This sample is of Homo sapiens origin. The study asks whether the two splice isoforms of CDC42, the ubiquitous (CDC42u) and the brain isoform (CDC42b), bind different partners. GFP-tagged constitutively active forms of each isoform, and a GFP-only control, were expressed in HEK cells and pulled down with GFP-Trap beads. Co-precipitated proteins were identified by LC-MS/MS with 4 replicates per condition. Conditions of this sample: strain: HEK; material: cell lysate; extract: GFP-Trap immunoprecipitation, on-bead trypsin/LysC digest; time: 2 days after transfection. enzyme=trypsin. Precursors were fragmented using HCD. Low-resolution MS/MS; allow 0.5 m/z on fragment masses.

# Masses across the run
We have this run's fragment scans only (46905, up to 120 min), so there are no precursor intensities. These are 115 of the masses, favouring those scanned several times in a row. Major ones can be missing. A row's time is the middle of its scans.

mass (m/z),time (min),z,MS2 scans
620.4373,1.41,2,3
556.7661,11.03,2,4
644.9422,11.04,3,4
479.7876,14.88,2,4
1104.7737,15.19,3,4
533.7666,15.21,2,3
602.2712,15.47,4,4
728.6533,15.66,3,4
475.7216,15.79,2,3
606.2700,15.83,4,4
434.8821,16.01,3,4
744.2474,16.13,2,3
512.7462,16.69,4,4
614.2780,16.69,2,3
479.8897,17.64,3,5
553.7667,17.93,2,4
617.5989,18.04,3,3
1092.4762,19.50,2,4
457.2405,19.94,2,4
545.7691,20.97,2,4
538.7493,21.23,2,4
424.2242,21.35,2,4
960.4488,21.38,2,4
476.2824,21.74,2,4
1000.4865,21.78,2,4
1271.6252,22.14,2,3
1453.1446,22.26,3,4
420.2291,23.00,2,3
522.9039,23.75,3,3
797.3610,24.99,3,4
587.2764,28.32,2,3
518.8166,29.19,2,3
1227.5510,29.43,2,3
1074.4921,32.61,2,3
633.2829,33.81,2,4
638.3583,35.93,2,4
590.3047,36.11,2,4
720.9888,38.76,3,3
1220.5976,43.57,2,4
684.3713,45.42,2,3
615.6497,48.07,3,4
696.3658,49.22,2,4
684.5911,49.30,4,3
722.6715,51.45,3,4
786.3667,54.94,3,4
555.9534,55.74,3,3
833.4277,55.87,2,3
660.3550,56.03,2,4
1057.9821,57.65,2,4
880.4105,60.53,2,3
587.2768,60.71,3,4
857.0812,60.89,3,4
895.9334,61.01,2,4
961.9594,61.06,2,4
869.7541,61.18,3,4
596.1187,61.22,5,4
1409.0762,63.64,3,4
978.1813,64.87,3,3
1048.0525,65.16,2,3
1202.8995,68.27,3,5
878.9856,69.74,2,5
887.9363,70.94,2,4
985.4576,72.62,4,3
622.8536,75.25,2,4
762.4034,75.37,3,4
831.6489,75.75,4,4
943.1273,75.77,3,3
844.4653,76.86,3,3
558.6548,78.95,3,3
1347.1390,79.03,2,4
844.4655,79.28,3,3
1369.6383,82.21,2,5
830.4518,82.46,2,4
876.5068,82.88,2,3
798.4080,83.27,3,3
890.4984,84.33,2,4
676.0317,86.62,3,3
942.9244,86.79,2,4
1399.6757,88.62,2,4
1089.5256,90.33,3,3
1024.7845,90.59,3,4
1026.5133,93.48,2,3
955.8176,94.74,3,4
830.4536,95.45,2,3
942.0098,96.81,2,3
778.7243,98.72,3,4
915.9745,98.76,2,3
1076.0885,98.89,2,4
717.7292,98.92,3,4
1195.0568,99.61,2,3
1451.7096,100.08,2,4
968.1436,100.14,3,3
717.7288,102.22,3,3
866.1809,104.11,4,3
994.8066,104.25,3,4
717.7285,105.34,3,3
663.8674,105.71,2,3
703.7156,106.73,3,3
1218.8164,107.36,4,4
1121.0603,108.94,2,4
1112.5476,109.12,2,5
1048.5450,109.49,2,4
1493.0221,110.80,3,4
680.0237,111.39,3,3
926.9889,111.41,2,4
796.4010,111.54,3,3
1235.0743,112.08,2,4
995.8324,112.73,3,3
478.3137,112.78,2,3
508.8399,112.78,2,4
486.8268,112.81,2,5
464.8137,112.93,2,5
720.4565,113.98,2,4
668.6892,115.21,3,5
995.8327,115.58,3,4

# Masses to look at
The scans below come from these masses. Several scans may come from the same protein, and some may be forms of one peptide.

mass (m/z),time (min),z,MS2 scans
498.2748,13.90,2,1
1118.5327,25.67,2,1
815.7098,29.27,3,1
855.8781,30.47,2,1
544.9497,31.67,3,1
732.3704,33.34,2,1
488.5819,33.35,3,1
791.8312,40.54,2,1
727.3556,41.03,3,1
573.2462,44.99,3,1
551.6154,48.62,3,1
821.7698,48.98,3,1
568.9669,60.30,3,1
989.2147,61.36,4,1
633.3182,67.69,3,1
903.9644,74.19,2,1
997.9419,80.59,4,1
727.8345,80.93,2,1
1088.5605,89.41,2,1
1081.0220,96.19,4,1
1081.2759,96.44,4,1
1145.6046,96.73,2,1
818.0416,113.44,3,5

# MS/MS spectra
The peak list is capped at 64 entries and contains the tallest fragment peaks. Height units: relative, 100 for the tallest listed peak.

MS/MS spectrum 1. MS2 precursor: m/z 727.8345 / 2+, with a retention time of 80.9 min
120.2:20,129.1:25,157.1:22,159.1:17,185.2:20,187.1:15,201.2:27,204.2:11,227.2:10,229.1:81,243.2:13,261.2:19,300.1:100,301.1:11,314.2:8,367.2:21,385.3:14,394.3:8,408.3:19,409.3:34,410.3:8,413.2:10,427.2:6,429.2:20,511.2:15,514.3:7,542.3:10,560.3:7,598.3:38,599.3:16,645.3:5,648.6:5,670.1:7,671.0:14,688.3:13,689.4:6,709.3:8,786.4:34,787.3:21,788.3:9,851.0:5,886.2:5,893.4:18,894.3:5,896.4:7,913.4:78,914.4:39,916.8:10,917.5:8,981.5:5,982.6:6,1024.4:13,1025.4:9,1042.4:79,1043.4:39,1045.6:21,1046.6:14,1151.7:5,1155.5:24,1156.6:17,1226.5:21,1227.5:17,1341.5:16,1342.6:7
Call: LDALEWESCFNK
Confidence: 90%
Source protein: Golgi-specific brefeldin A-resistance guanine nucleotide exchange factor 1 (GBF1, Q92538)
Annotated peaks:
120.2: imm F
129.1: y1-H2O
159.1: imm W
201.2: a2
229.1: b2
243.2: y2-H2O
261.2: y2
300.1: b3
385.3: a4
408.3: y3
413.2: b4
511.2: y4
514.3: a5
542.3: b5
598.3: y5
599.3: y5 isotope
709.3: y6-H2O
896.4: y7-NH3
913.4: y7
914.4: y7 isotope
1024.4: y8-H2O
1042.4: y8
1043.4: y8 isotope
1155.5: y9
1156.6: y9 isotope
1226.5: y10
1227.5: y10 isotope
1341.5: y11
1342.6: y11 isotope

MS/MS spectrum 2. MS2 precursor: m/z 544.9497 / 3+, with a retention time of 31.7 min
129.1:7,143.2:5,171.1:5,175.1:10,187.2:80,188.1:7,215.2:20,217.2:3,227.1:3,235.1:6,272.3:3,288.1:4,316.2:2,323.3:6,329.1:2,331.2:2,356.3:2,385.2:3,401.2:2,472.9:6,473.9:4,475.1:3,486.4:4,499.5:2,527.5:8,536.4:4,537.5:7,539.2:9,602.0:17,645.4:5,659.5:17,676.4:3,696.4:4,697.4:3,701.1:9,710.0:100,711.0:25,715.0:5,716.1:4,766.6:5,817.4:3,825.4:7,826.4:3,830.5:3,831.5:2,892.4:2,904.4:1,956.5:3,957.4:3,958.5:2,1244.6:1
Call: TLTDEELADWKRR
Confidence: 99%
Source protein: Signal transducer and activator of transcription 3 (STAT3, P40763)
Annotated peaks:
175.1: y1
187.2: a2
215.2: b2
288.1: a3
316.2: b3
323.3: y4++
331.2: y2
472.9: y7++
537.5: y8++
539.2: p-H2O+++
602.0: y9++
645.4: y4
659.5: y10++
701.1: y11-H2O++
710.0: y11++
766.6: y12++

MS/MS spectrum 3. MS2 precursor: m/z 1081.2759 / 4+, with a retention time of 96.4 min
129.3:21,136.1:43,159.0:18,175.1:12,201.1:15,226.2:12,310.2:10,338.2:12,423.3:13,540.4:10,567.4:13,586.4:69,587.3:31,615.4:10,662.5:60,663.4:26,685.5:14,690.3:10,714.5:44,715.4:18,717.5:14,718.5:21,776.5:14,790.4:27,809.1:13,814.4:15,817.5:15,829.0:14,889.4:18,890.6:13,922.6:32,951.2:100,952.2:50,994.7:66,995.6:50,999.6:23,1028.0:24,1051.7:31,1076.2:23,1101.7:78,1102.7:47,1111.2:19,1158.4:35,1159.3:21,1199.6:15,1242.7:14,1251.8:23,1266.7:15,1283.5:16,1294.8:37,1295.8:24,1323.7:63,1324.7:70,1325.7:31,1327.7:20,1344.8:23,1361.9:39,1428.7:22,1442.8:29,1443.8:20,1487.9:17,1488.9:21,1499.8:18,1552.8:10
Call: EETPSNRGESTVLSFVSWLTLSGPEQSSVRGPSTENQEAK with an M+1 precursor
Confidence: 20%
Alternatives: EETPSNRGESTVLSFVSWLTLSGPEQSSVRGPSTEN(deam)QEAK, 5%; anything else, 75%
Source protein: Golgi-specific brefeldin A-resistance guanine nucleotide exchange factor 1 (GBF1, Q92538), if the peptide is right
Annotated peaks, assuming the first:
159.0: imm W
201.1: y2-NH3
718.5: y6
814.4: b7
889.4: y8-NH3
890.6: y8-NH3 isotope
922.6: y17++
951.2: y18++
994.7: y19++
1101.7: y21++
1111.2: b20++
1158.4: y22++
1199.6: y11-NH3
1294.8: y24++
1487.9: b14

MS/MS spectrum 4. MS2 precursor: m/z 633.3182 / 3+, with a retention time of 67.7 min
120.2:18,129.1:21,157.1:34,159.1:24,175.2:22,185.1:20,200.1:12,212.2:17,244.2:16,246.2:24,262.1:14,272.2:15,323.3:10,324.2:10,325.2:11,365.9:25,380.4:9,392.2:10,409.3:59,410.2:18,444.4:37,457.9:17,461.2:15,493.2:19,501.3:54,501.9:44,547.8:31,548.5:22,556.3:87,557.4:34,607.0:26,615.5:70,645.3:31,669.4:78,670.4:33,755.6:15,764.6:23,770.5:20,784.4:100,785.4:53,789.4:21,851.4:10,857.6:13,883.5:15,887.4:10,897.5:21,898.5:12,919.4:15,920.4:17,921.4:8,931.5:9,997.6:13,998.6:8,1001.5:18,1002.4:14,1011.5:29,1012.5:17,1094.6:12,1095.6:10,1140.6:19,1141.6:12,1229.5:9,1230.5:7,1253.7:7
Call: SPWHHIENLDLFFSR
Confidence: 99%
Source protein: Autophagy-related protein 9A (ATG9A, Q7Z3C6)
Annotated peaks:
120.2: imm F
157.1: a2
159.1: imm W
175.2: y1
185.1: b2
244.2: y2-H2O
262.1: y2
323.3: b5++
392.2: y3-NH3
409.3: y3
410.2: y3 isotope
444.4: b7++
501.3: b8++
556.3: y4
557.4: y4 isotope
615.5: b10++
645.3: b5
669.4: y5
670.4: y5 isotope
755.6: y12-H2O++
764.6: y12++
784.4: y6
785.4: y6 isotope
857.6: y13++
887.4: b7
897.5: y7
898.5: y7 isotope
1001.5: b8
1002.4: b8 isotope
1011.5: y8
1012.5: y8 isotope
1140.6: y9
1141.6: y9 isotope
1229.5: b10
1230.5: b10 isotope
1253.7: y10

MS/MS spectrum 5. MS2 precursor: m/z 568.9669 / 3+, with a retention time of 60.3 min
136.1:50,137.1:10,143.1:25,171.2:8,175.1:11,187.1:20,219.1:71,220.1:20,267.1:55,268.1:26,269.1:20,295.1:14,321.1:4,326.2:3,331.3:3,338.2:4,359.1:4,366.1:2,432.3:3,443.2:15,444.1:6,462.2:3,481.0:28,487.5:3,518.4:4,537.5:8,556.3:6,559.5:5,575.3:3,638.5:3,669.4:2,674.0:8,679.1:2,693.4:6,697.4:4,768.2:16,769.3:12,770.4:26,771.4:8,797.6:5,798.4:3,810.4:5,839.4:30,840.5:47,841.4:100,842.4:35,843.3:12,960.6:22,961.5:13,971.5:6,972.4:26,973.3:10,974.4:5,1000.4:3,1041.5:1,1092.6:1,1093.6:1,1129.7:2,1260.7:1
Call: AVGMASDIPGLHLPGGGR
Confidence: 99%
Source protein: Golgi-specific brefeldin A-resistance guanine nucleotide exchange factor 1 (GBF1, Q92538)
Annotated peaks:
143.1: a2
171.2: b2
175.1: y1
321.1: y10+++
331.3: a4
359.1: b4
432.3: y9++
443.2: y5
444.1: y5 isotope
481.0: y10++
537.5: y11++
556.3: y6
575.3: b12++
638.5: y13++
674.0: y14++
693.4: y7
768.2: y16++
960.6: y10
961.5: y10 isotope

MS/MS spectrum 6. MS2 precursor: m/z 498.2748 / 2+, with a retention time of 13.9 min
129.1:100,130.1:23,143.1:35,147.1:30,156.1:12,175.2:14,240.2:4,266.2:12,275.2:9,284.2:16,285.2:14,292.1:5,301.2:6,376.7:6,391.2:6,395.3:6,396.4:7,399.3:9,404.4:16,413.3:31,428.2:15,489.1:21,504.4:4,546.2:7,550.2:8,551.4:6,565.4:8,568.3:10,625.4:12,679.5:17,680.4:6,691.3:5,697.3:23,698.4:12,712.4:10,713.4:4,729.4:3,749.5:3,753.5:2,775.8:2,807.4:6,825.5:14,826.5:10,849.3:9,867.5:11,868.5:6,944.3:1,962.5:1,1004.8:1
Call: GLKEHFHK
Confidence: 99%
Source protein: Exocyst complex component 7 (EXOC7, Q9UPT5)
Annotated peaks:
129.1: y1-H2O
143.1: a2
147.1: y1
266.2: y2-H2O
284.2: y2
404.4: y6-H2O++
413.3: y6++ or y3-H2O
428.2: b4
489.1: p-H2O++
550.2: y4-H2O
565.4: b5
568.3: y4
697.3: y5
698.4: y5 isotope
712.4: b6
713.4: b6 isotope
807.4: y6-H2O
825.5: y6

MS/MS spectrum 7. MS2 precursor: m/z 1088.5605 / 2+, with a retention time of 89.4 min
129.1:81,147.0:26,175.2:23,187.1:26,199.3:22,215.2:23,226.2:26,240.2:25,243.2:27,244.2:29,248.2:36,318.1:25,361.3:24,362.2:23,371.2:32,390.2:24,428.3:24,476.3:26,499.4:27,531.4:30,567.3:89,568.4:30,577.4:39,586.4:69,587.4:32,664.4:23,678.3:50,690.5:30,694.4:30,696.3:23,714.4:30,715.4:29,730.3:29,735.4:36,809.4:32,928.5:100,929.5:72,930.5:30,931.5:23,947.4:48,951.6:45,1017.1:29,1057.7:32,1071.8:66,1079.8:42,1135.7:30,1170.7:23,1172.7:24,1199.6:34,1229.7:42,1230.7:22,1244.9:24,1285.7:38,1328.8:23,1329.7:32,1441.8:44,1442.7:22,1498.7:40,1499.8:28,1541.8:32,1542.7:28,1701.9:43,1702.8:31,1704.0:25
Call: KIWCFGPDGTGPNILTDITK
Confidence: 90%
Source protein: Elongation factor 2 (EEF2, P13639)
Annotated peaks:
129.1: y1-H2O
147.0: y1
248.2: y2
361.3: y3
428.3: b3
476.3: y4
531.4: b4
577.4: y5
678.3: b5
690.5: y6
735.4: b6
947.4: b8
1071.8: y10
1079.8: p-H2O++
1172.7: y11
1229.7: y12
1230.7: y12 isotope
1441.8: y14
1442.7: y14 isotope
1498.7: y15
1499.8: y15 isotope

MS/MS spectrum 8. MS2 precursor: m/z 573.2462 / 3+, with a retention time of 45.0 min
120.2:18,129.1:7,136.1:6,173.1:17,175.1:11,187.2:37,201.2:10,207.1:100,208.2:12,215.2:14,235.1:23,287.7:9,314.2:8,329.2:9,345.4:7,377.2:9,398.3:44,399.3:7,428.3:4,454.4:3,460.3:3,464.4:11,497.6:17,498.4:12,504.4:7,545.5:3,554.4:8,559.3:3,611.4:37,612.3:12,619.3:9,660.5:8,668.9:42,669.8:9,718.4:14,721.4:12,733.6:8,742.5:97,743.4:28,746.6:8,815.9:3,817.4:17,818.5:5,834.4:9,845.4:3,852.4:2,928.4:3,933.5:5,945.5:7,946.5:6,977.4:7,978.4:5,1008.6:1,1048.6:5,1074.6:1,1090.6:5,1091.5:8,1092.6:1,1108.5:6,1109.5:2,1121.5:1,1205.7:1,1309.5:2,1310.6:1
Call: SFFDNISCDDNRER
Confidence: 90%
Source protein: Protein LSM14 homolog A (LSM14A, Q8ND56)
Annotated peaks:
120.2: imm F
175.1: y1
207.1: a2
235.1: b2
287.7: y4++
345.4: y5++
454.4: y7++
460.3: y3
497.6: y8++
545.5: y9-H2O++
554.4: y9++
611.4: b5 or y10++
668.9: y11++
733.6: y12-H2O++
742.5: y12++
815.9: y13++
977.4: y8-NH3
978.4: y8-NH3 isotope
1090.6: y9-NH3

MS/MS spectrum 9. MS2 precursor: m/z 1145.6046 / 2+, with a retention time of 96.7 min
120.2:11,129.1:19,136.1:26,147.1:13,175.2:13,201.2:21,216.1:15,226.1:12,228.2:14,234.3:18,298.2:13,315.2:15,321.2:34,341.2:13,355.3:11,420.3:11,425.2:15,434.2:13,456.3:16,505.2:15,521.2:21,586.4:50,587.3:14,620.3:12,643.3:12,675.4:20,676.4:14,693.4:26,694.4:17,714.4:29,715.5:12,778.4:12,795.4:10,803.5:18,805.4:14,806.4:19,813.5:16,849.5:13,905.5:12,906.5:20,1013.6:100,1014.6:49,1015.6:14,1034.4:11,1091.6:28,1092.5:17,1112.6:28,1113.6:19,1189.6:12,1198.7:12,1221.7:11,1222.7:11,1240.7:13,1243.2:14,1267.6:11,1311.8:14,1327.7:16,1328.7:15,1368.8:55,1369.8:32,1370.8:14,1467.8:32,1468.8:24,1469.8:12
Call: NFYGGNGIVGAQVPLGAGIALACK
Confidence: 90%
Source protein: Pyruvate dehydrogenase E1 component subunit alpha, somatic form, mitochondrial (PDHA1, P08559)
Annotated peaks:
120.2: imm F
129.1: y1-H2O
136.1: imm Y
147.1: y1
234.3: a2
321.2: y3
425.2: b3
434.2: y4
505.2: y5
521.2: b5-H2O
675.4: y7
693.4: b7-NH3
795.4: a8
803.5: y9
805.4: b8-H2O
806.4: b8-NH3
905.5: b9-NH3
1013.6: y11
1014.6: y11 isotope
1112.6: y12
1113.6: y12 isotope
1222.7: y13-H2O
1240.7: y13
1311.8: y14
1368.8: y15
1369.8: y15 isotope
1467.8: y16
1468.8: y16 isotope

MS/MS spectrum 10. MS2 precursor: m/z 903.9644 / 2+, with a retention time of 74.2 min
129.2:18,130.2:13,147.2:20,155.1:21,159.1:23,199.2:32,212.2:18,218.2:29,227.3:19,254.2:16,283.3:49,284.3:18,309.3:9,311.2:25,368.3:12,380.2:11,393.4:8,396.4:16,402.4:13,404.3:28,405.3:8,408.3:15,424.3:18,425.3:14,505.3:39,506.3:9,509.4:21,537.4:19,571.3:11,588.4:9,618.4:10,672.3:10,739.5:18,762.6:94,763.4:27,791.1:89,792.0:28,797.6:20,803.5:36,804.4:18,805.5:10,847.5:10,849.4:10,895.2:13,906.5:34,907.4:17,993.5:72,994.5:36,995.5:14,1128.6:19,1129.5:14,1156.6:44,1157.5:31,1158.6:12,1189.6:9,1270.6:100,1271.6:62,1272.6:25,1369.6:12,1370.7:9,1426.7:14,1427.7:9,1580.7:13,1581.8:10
Call: LLGPGVNYSGCQITWAK
Confidence: 90%
Source protein: Signal transducer and activator of transcription 3 (STAT3, P40763)
Annotated peaks:
129.2: y1-H2O
147.2: y1
159.1: imm W
199.2: a2
218.2: y2
227.3: b2
404.3: y3
405.3: y3 isotope
505.3: y4
506.3: y4 isotope
509.4: a6
537.4: b6
618.4: y5
762.6: y14++
791.1: y15++
847.5: y16++
849.4: y7
895.2: p-H2O++
906.5: y8
907.4: y8 isotope
993.5: y9
994.5: y9 isotope
1156.6: y10
1157.5: y10 isotope
1189.6: b12
1270.6: y11
1271.6: y11 isotope
1369.6: y12
1370.7: y12 isotope
1426.7: y13
1427.7: y13 isotope
1580.7: y15
1581.8: y15 isotope

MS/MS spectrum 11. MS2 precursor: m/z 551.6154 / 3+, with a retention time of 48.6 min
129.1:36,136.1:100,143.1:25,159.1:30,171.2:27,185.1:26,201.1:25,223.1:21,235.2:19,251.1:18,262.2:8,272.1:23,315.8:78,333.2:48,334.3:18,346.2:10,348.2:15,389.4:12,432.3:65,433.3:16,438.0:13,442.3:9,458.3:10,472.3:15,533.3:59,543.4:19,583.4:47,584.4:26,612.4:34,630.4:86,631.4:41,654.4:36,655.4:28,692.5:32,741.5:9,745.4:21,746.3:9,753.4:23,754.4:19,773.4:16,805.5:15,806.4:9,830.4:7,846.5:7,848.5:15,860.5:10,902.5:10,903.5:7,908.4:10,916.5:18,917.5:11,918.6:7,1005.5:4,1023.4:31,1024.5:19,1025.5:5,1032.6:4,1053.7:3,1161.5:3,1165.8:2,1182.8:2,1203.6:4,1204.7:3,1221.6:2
Call: YSLKEALCDPTVASR
Confidence: 90%
Source protein: Protein pelota homolog (PELO, Q9BRX2)
Annotated peaks:
136.1: imm Y
223.1: a2
251.1: b2
262.2: y2
315.8: y6++
333.2: y3
346.2: b3-H2O
432.3: y4
433.3: y4 isotope
472.3: y9-H2O++
533.3: y5
612.4: y6-H2O
630.4: y6
631.4: y6 isotope
692.5: b6
745.4: y7 or y14++
805.5: b7
806.4: b7 isotope
830.4: y8-H2O
848.5: y8
908.4: b8
1005.5: b9-H2O
1023.4: b9
1024.5: b9 isotope
1032.6: y10
1161.5: y11
1203.6: b11-H2O
1204.7: b11-H2O isotope
1221.6: b11

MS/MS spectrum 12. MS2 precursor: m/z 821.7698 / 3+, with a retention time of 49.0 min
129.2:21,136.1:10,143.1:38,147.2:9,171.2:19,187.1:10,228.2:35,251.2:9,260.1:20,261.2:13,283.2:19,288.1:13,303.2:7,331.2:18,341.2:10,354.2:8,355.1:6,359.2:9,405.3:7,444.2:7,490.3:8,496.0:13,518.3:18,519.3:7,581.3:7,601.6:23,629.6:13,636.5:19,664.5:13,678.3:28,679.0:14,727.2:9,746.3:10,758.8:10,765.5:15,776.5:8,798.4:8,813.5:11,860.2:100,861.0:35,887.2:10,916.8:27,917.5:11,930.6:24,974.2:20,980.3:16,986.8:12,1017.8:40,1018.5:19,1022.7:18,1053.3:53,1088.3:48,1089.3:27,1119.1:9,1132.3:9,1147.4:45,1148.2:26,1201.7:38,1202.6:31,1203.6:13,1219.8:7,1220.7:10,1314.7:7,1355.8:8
Compared with scan 5, the neutral mass is about 758.41 Da heavier. The peaks in common include scan 5's b2 and b4. Shifted by that mass, divided by the ion's charge: that scan's y5 to 1201.7 (y12 here), y6 to 1314.7 (y13 here), y10++ to 860.2 (y17++ here), y11++ to 916.8 (y18++ here), y13++ to 1017.8 (y20++ here).
Call: AVGMASDIPGLHLPGGGRLPPEHGK
Confidence: 99%
Source protein: Golgi-specific brefeldin A-resistance guanine nucleotide exchange factor 1 (GBF1, Q92538)
Annotated peaks:
129.2: y1-H2O
143.1: a2
147.2: y1
171.2: b2
187.1: y2-NH3
228.2: b3
331.2: a4
341.2: y3
359.2: b4
496.0: y9++
601.6: y12++
664.5: y6
679.0: y20+++
746.3: y22+++
798.4: y24+++
860.2: y17++
916.8: y18++
974.2: y19++
1017.8: y20++
1053.3: y21++
1119.1: y22++
1147.4: y23++
1201.7: y12
1202.6: y12 isotope
1314.7: y13

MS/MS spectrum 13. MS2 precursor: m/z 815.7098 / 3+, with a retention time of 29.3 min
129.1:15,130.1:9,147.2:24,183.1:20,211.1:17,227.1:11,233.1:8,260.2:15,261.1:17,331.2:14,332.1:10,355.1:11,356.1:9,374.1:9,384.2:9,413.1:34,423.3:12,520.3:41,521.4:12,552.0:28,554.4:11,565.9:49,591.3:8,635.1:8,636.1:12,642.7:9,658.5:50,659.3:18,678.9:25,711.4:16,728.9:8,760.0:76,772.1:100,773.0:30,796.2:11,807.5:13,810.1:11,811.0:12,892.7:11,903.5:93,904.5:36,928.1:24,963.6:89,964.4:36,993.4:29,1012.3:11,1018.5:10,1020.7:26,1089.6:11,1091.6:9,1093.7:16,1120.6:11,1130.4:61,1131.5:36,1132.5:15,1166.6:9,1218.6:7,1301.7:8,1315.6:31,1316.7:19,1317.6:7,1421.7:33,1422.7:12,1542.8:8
Call: YCRPESQEHPEADPGSAAPYLK
Confidence: 90%
Source protein: Signal transducer and activator of transcription 3 (STAT3, P40763)
Annotated peaks:
129.1: y1-H2O
147.2: y1
260.2: y2
423.3: y3
520.3: y4
521.4: y4 isotope
565.9: b9++
591.3: y5
642.7: y18+++ or b18+++
658.5: y13++
678.9: b11++
772.1: b13++
810.1: p-H2O+++
892.7: b16++
903.5: y9
904.5: y9 isotope
928.1: b17++
963.6: y18++ or b18++
993.4: b8
1012.3: y19++ or b19++
1018.5: y10
1089.6: y11
1093.7: b20++
1130.4: b9
1131.5: b9 isotope
1218.6: y12
1315.6: y13
1316.7: y13 isotope
1542.8: b13

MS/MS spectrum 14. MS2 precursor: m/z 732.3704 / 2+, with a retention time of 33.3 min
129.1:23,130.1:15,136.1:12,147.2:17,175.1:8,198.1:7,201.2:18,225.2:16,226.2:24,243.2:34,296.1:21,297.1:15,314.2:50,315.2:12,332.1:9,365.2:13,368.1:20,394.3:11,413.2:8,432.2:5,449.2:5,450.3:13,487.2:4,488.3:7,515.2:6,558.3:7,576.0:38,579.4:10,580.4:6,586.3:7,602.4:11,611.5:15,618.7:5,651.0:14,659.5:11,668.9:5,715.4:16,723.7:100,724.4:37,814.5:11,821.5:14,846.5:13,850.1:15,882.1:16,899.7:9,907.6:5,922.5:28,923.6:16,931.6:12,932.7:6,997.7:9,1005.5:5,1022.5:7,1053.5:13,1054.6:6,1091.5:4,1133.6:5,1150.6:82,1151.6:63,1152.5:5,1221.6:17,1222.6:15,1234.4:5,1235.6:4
Call: QNAPMTLEEFRK
Confidence: 98%
Source protein: Golgi-specific brefeldin A-resistance guanine nucleotide exchange factor 1 (GBF1, Q92538)
Annotated peaks:
129.1: y1-H2O
147.2: y1
225.2: b2-H2O
226.2: b2-NH3
243.2: b2
296.1: b3-H2O
314.2: b3
394.3: b4-NH3
432.2: y3-H2O
450.3: y3
576.0: y9++
579.4: y4
602.4: y10-H2O++
611.5: y10++
659.5: b11++ or y11-H2O++
723.7: p-H2O++
821.5: y6
922.5: y7
923.6: y7 isotope
1053.5: y8
1054.6: y8 isotope
1150.6: y9
1151.6: y9 isotope
1221.6: y10
1222.6: y10 isotope

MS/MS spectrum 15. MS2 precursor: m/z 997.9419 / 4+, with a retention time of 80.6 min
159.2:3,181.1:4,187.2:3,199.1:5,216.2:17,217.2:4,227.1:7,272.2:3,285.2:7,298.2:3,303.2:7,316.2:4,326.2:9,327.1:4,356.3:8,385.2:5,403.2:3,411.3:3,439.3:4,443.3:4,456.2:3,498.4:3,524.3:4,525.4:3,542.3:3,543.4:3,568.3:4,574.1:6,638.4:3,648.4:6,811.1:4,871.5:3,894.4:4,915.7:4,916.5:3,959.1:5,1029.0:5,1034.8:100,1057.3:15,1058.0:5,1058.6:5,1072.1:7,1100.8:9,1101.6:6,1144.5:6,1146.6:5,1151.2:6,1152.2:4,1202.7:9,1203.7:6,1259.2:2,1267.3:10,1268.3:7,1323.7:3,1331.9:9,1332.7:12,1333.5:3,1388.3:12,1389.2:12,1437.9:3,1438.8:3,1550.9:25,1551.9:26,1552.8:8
Call: SQSASVESIPEVLEECTSPADHSDSASVHDMDYVNPR
Confidence: 90%
Source protein: Golgi-specific brefeldin A-resistance guanine nucleotide exchange factor 1 (GBF1, Q92538)
Annotated peaks:
199.1: b2-NH3
216.2: b2
272.2: y2
285.2: b3-H2O
303.2: b3
356.3: b4-H2O
443.3: b5-H2O
542.3: b6-H2O
574.1: y9++
648.4: y5
871.5: b9-H2O
894.4: y7
1057.3: y19++
1100.8: y20++
1146.6: y9
1151.2: y21++
1202.7: y22++
1267.3: y23++
1331.9: y24++
1332.7: y11
1333.5: y11 isotope
1388.3: y25++
1437.9: y26++
1438.8: b14-H2O
1550.9: y28++

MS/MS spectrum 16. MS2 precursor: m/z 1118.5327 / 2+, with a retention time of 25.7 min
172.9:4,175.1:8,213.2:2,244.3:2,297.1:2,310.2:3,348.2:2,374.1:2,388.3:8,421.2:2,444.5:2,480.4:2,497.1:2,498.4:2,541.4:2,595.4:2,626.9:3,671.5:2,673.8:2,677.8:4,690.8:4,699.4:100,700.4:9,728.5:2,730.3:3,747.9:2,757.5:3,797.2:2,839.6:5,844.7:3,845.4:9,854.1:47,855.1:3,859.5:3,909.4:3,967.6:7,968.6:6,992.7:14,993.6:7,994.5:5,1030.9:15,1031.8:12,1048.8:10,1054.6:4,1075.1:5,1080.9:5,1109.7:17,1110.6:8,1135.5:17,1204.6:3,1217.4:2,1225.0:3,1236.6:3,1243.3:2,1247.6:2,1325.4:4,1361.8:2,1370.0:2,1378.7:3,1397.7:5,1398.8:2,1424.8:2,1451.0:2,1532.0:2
Call: ASLEEPPDGPSAGQATGPGEGRR
Confidence: 90%
Source protein: Phosphatidylserine synthase 2 (PTDSS2, Q9BVG9)
Annotated peaks:
175.1: y1
244.3: a3
388.3: y3
671.5: y6
699.4: y15++
728.5: y7
839.6: b8
854.1: y18++
1030.9: y21-H2O++
1109.7: p-H2O++
1397.7: y15
1398.8: y15 isotope

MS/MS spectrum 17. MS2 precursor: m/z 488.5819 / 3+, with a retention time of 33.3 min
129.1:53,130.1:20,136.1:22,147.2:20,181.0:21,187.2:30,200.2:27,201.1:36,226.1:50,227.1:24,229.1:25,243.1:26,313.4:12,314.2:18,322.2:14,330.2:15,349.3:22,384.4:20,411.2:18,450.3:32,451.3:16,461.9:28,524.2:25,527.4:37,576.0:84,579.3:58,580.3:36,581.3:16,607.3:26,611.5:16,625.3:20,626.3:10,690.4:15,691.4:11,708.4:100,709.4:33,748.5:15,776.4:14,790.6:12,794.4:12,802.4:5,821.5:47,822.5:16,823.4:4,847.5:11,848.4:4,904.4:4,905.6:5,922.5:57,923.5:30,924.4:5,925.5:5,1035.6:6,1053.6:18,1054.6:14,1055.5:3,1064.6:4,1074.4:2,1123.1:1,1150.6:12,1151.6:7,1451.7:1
The same neutral mass as scan 14, at another charge and at about the same time. The peaks in common include that scan's y3, y4, y6, y7, y8, y9, y9++ and y10++.
Call: QNAPMTLEEFRK
Confidence: 99%
Source protein: Golgi-specific brefeldin A-resistance guanine nucleotide exchange factor 1 (GBF1, Q92538)
Annotated peaks:
129.1: y1-H2O
147.2: y1
226.1: b2-NH3 or y3++
243.1: b2
313.4: b6-H2O++
314.2: b3
322.2: b6++
384.4: y9+++
411.2: b4
450.3: y3
461.9: y7++
524.2: b5-H2O
527.4: y8++
576.0: y9++
579.3: y4
611.5: y10++
625.3: b6-H2O
626.3: b6-H2O isotope
690.4: y5-H2O
708.4: y5
709.4: y5 isotope
821.5: y6
822.5: y6 isotope
904.4: y7-H2O
905.6: y7-NH3
922.5: y7
923.5: y7 isotope
1035.6: y8-H2O
1053.6: y8
1054.6: y8 isotope
1150.6: y9
1151.6: y9 isotope

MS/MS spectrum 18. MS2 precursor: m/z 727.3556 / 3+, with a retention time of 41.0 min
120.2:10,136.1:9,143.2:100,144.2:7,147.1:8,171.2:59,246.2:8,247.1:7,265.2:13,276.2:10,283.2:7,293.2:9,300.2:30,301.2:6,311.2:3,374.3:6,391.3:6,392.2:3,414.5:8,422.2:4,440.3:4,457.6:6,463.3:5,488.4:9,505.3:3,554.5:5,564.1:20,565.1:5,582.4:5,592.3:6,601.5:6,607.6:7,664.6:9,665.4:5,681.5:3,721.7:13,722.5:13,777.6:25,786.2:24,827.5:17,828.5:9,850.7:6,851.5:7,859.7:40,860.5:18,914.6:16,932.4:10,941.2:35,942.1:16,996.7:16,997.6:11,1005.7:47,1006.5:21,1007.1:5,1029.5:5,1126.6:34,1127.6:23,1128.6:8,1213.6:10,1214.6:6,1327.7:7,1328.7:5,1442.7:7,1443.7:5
Call: AVEYFQDNSPDSPELNKVK
Confidence: 99%
Source protein: Exocyst complex component 7 (EXOC7, Q9UPT5)
Annotated peaks:
120.2: imm F
136.1: imm Y
143.2: a2
147.1: y1
171.2: b2
246.2: y2
300.2: b3
374.3: y3
414.5: y7++
463.3: b4
488.4: y4
564.1: y10++
582.4: a5
592.3: b5-H2O
601.5: y5
607.6: y11++
664.6: y12++
786.2: y14++
827.5: y7
828.5: y7 isotope
859.7: y15++
914.6: y8
941.2: y16++
996.7: y17-H2O++
1005.7: y17++
1029.5: y9
1126.6: y10
1127.6: y10 isotope
1213.6: y11
1214.6: y11 isotope
1327.7: y12
1328.7: y12 isotope
1442.7: y13
1443.7: y13 isotope

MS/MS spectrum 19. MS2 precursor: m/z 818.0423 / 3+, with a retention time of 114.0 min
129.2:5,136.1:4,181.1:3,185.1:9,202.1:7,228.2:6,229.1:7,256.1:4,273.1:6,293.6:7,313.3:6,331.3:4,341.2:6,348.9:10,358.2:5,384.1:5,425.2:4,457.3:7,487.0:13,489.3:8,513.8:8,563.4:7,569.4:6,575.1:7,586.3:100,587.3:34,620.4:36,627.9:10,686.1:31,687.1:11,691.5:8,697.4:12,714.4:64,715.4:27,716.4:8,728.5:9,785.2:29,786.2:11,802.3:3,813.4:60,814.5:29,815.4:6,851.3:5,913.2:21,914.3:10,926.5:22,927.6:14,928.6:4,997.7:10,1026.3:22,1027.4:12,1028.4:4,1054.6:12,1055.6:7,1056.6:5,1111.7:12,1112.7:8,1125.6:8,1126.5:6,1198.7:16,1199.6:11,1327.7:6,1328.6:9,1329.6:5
Call: GGGGGGGGGGGGGGGGGGVGGGGAGGGAGGGRSPVR
Confidence: 70%
Alternatives: anything else, 30%
Source protein: Short stature homeobox protein 2 (SHOX2, O60902), if the peptide is right
Annotated peaks:
256.1: y2-H2O
620.4: b21++
627.9: b11 or y26+++
785.2: y8
786.2: y8 isotope
913.2: b16 or y10
997.7: b32++

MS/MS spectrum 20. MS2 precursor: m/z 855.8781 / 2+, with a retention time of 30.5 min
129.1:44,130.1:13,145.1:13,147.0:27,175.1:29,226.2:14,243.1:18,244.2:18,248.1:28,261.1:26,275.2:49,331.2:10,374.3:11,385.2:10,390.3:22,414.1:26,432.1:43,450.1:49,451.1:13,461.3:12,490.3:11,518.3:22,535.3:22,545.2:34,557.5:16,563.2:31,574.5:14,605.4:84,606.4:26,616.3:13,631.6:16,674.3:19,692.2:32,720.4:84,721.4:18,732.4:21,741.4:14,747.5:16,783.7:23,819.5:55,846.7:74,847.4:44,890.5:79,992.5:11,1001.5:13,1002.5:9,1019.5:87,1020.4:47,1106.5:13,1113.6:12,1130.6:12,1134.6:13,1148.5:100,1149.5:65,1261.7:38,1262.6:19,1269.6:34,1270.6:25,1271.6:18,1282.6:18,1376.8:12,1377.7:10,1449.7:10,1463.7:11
Call: SGCSDLEEAVDSGADKK
Confidence: 90%
Source protein: Golgi-specific brefeldin A-resistance guanine nucleotide exchange factor 1 (GBF1, Q92538)
Annotated peaks:
129.1: y1-H2O
145.1: b2
147.0: y1
248.1: b3
275.2: y2
390.3: y3
432.1: b5-H2O
450.1: b5
451.1: b5 isotope
461.3: y4
518.3: y5
535.3: a6
545.2: b6-H2O
563.2: b6
605.4: y6
606.4: y6 isotope
631.6: y12++
674.3: b7-H2O
692.2: b7
720.4: y7
721.4: y7 isotope
732.4: y14++
819.5: y8
846.7: p-H2O++
890.5: y9
1001.5: y10-H2O
1019.5: y10
1020.4: y10 isotope
1106.5: b11
1130.6: y11-H2O
1148.5: y11
1149.5: y11 isotope
1261.7: y12
1262.6: y12 isotope
1376.8: y13
1377.7: y13 isotope
1463.7: y14

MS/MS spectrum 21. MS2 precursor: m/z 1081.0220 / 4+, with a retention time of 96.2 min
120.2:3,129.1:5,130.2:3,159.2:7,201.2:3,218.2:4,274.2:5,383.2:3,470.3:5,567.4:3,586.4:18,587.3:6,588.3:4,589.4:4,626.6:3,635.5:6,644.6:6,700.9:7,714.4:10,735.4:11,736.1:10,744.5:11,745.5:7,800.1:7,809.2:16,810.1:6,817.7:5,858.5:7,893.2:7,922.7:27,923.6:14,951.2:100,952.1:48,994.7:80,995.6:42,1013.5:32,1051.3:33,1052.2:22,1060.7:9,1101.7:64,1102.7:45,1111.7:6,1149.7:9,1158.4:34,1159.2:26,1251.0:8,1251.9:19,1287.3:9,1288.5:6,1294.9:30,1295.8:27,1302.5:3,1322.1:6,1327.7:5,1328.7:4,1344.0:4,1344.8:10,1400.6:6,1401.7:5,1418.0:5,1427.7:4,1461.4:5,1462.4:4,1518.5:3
Call: EETPSNRGESTVLSFVSWLTLSGPEQSSVRGPSTENQEAK
Confidence: 90%
Source protein: Golgi-specific brefeldin A-resistance guanine nucleotide exchange factor 1 (GBF1, Q92538)
Annotated peaks:
120.2: imm F
129.1: y1-H2O
159.2: imm W
201.2: y2-NH3
218.2: y2
589.4: y5
700.9: b13++
744.5: b14++
809.2: y15++ or b15-H2O++
922.7: y17++
951.2: y18++
994.7: y19++
1051.3: y20++
1060.7: y10 or b19++
1101.7: y21++
1158.4: y22++
1251.0: y23++
1287.3: b12
1288.5: b12 isotope
1294.9: y24++
1400.6: b13
1401.7: b13 isotope
1418.0: y26++
1461.4: y27++

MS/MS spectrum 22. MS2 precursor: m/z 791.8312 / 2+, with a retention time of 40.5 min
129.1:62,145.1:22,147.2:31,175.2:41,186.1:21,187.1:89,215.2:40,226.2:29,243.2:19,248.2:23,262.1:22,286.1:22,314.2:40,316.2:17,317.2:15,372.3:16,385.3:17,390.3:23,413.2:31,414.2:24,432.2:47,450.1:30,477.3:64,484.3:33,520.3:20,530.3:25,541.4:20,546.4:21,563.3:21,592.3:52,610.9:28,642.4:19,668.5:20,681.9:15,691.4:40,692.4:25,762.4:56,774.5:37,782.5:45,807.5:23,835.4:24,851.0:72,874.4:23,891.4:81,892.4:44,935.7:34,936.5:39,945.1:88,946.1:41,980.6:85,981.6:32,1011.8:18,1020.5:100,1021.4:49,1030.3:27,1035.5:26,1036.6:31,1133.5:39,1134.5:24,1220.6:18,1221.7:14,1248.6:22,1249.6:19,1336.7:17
Against scan 20, this peptide measures about 128.09 Da lighter. The peaks in common include that scan's b2, b3, b5, b6 and y1. Moved by the same mass: scan 20's y3 to 262.1 (y2 here), y5 to 390.3 (y4 here), y6 to 477.3 (y5 here), y7 to 592.3 (y6 here), y8 to 691.4 (y7 here).
Call: SGCSDLEEAVDSGADK
Confidence: 90%
Source protein: Golgi-specific brefeldin A-resistance guanine nucleotide exchange factor 1 (GBF1, Q92538)
Annotated peaks:
129.1: y1-H2O
145.1: b2
147.2: y1
248.2: b3
262.1: y2
316.2: y3-NH3
372.3: y4-H2O
390.3: y4
432.2: b5-H2O
450.1: b5
477.3: y5
563.3: b6
592.3: y6
668.5: y13++
691.4: y7
762.4: y8
874.4: y9-NH3 or b9-H2O
891.4: y9
1020.5: y10
1021.4: y10 isotope
1133.5: y11
1134.5: y11 isotope
1248.6: y12
1249.6: y12 isotope

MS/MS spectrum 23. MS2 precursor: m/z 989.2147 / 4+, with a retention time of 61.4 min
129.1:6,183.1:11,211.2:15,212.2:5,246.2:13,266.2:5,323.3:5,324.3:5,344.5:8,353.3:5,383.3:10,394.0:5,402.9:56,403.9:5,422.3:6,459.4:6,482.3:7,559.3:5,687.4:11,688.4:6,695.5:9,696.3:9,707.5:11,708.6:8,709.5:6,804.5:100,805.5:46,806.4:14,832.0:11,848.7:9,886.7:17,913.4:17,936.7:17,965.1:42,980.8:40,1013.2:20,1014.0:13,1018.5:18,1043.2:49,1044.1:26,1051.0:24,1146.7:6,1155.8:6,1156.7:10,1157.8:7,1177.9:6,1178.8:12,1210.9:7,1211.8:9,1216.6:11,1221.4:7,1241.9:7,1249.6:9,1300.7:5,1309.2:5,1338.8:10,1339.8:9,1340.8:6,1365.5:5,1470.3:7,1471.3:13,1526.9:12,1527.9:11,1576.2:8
Call: LPLGGWAEDGQSASRHPEPVPEEGS(ph)EDELPPQVHKV
Confidence: 70%
Alternatives: anything else, 30%
Source protein: Autophagy-related protein 9A (ATG9A, Q7Z3C6), if the peptide is right
Annotated peaks:
183.1: a2
211.2: b2
246.2: y2
353.3: a4
383.3: y3
402.9: y7++
459.4: y8++
482.3: y4
695.5: b7
707.5: y6
804.5: y7
805.5: y7 isotope
832.0: b16++
965.1: p-H3PO4++++
980.8: b28-H3PO4+++
1013.2: b28+++
1018.5: b29-H3PO4+++
1043.2: b20++
1051.0: b29+++
1146.7: y20++
1211.8: b12 or b23-H2O++
1470.3: b28-H3PO4++
1526.9: b29-H3PO4++

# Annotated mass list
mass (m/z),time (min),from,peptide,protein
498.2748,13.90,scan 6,GLKEHFHK,EXOC7
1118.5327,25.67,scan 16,ASLEEPPDGPSAGQATGPGEGRR,PTDSS2
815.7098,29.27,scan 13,YCRPESQEHPEADPGSAAPYLK,STAT3
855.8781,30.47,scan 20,SGCSDLEEAVDSGADKK,GBF1
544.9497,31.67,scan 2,TLTDEELADWKRR,STAT3
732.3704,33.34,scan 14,QNAPMTLEEFRK,GBF1
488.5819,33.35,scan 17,QNAPMTLEEFRK,GBF1
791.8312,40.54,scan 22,SGCSDLEEAVDSGADK,GBF1
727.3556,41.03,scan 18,AVEYFQDNSPDSPELNKVK,EXOC7
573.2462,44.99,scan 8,SFFDNISCDDNRER,LSM14A
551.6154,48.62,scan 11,YSLKEALCDPTVASR,PELO
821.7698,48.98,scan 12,AVGMASDIPGLHLPGGGRLPPEHGK,GBF1
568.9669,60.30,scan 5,AVGMASDIPGLHLPGGGR,GBF1
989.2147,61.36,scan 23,LPLGGWAEDGQSASRHPEPVPEEGS(ph)EDELPPQVHKV (uncertain),"ATG9A, if the peptide is right"
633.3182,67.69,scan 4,SPWHHIENLDLFFSR,ATG9A
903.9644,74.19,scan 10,LLGPGVNYSGCQITWAK,STAT3
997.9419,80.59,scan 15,SQSASVESIPEVLEECTSPADHSDSASVHDMDYVNPR,GBF1
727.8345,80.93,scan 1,LDALEWESCFNK,GBF1
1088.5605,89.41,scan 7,KIWCFGPDGTGPNILTDITK,EEF2
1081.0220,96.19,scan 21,EETPSNRGESTVLSFVSWLTLSGPEQSSVRGPSTENQEAK,GBF1
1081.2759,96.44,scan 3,EETPSNRGESTVLSFVSWLTLSGPEQSSVRGPSTENQEAK with an M+1 precursor (only a guess),"GBF1, if the peptide is right"
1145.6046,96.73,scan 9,NFYGGNGIVGAQVPLGAGIALACK,PDHA1
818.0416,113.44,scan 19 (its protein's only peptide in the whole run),GGGGGGGGGGGGGGGGGGVGGGGAGGGAGGGRSPVR (uncertain),"SHOX2, if the peptide is right (rests on one peptide)"

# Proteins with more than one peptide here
- Scans 1, 5, 12, 14, 15, 17, 20, 21 and 22: 8 peptides of Golgi-specific brefeldin A-resistance guanine nucleotide exchange factor 1 (GBF1, Q92538). These scans cover residues 346-382, 635-676, 846-857, 1066-1105 and 1581-1592 of its 1860 residues. Scan 3 may belong here too.
- Scans 2, 10 and 13: 3 peptides of Signal transducer and activator of transcription 3 (STAT3, P40763). These scans cover residues 234-246, 532-548 and 686-707 of its 770 residues.
- Scans 6 and 18: 2 peptides of Exocyst complex component 7 (EXOC7, Q9UPT5). These scans cover residues 122-140 and 233-240 of its 735 residues.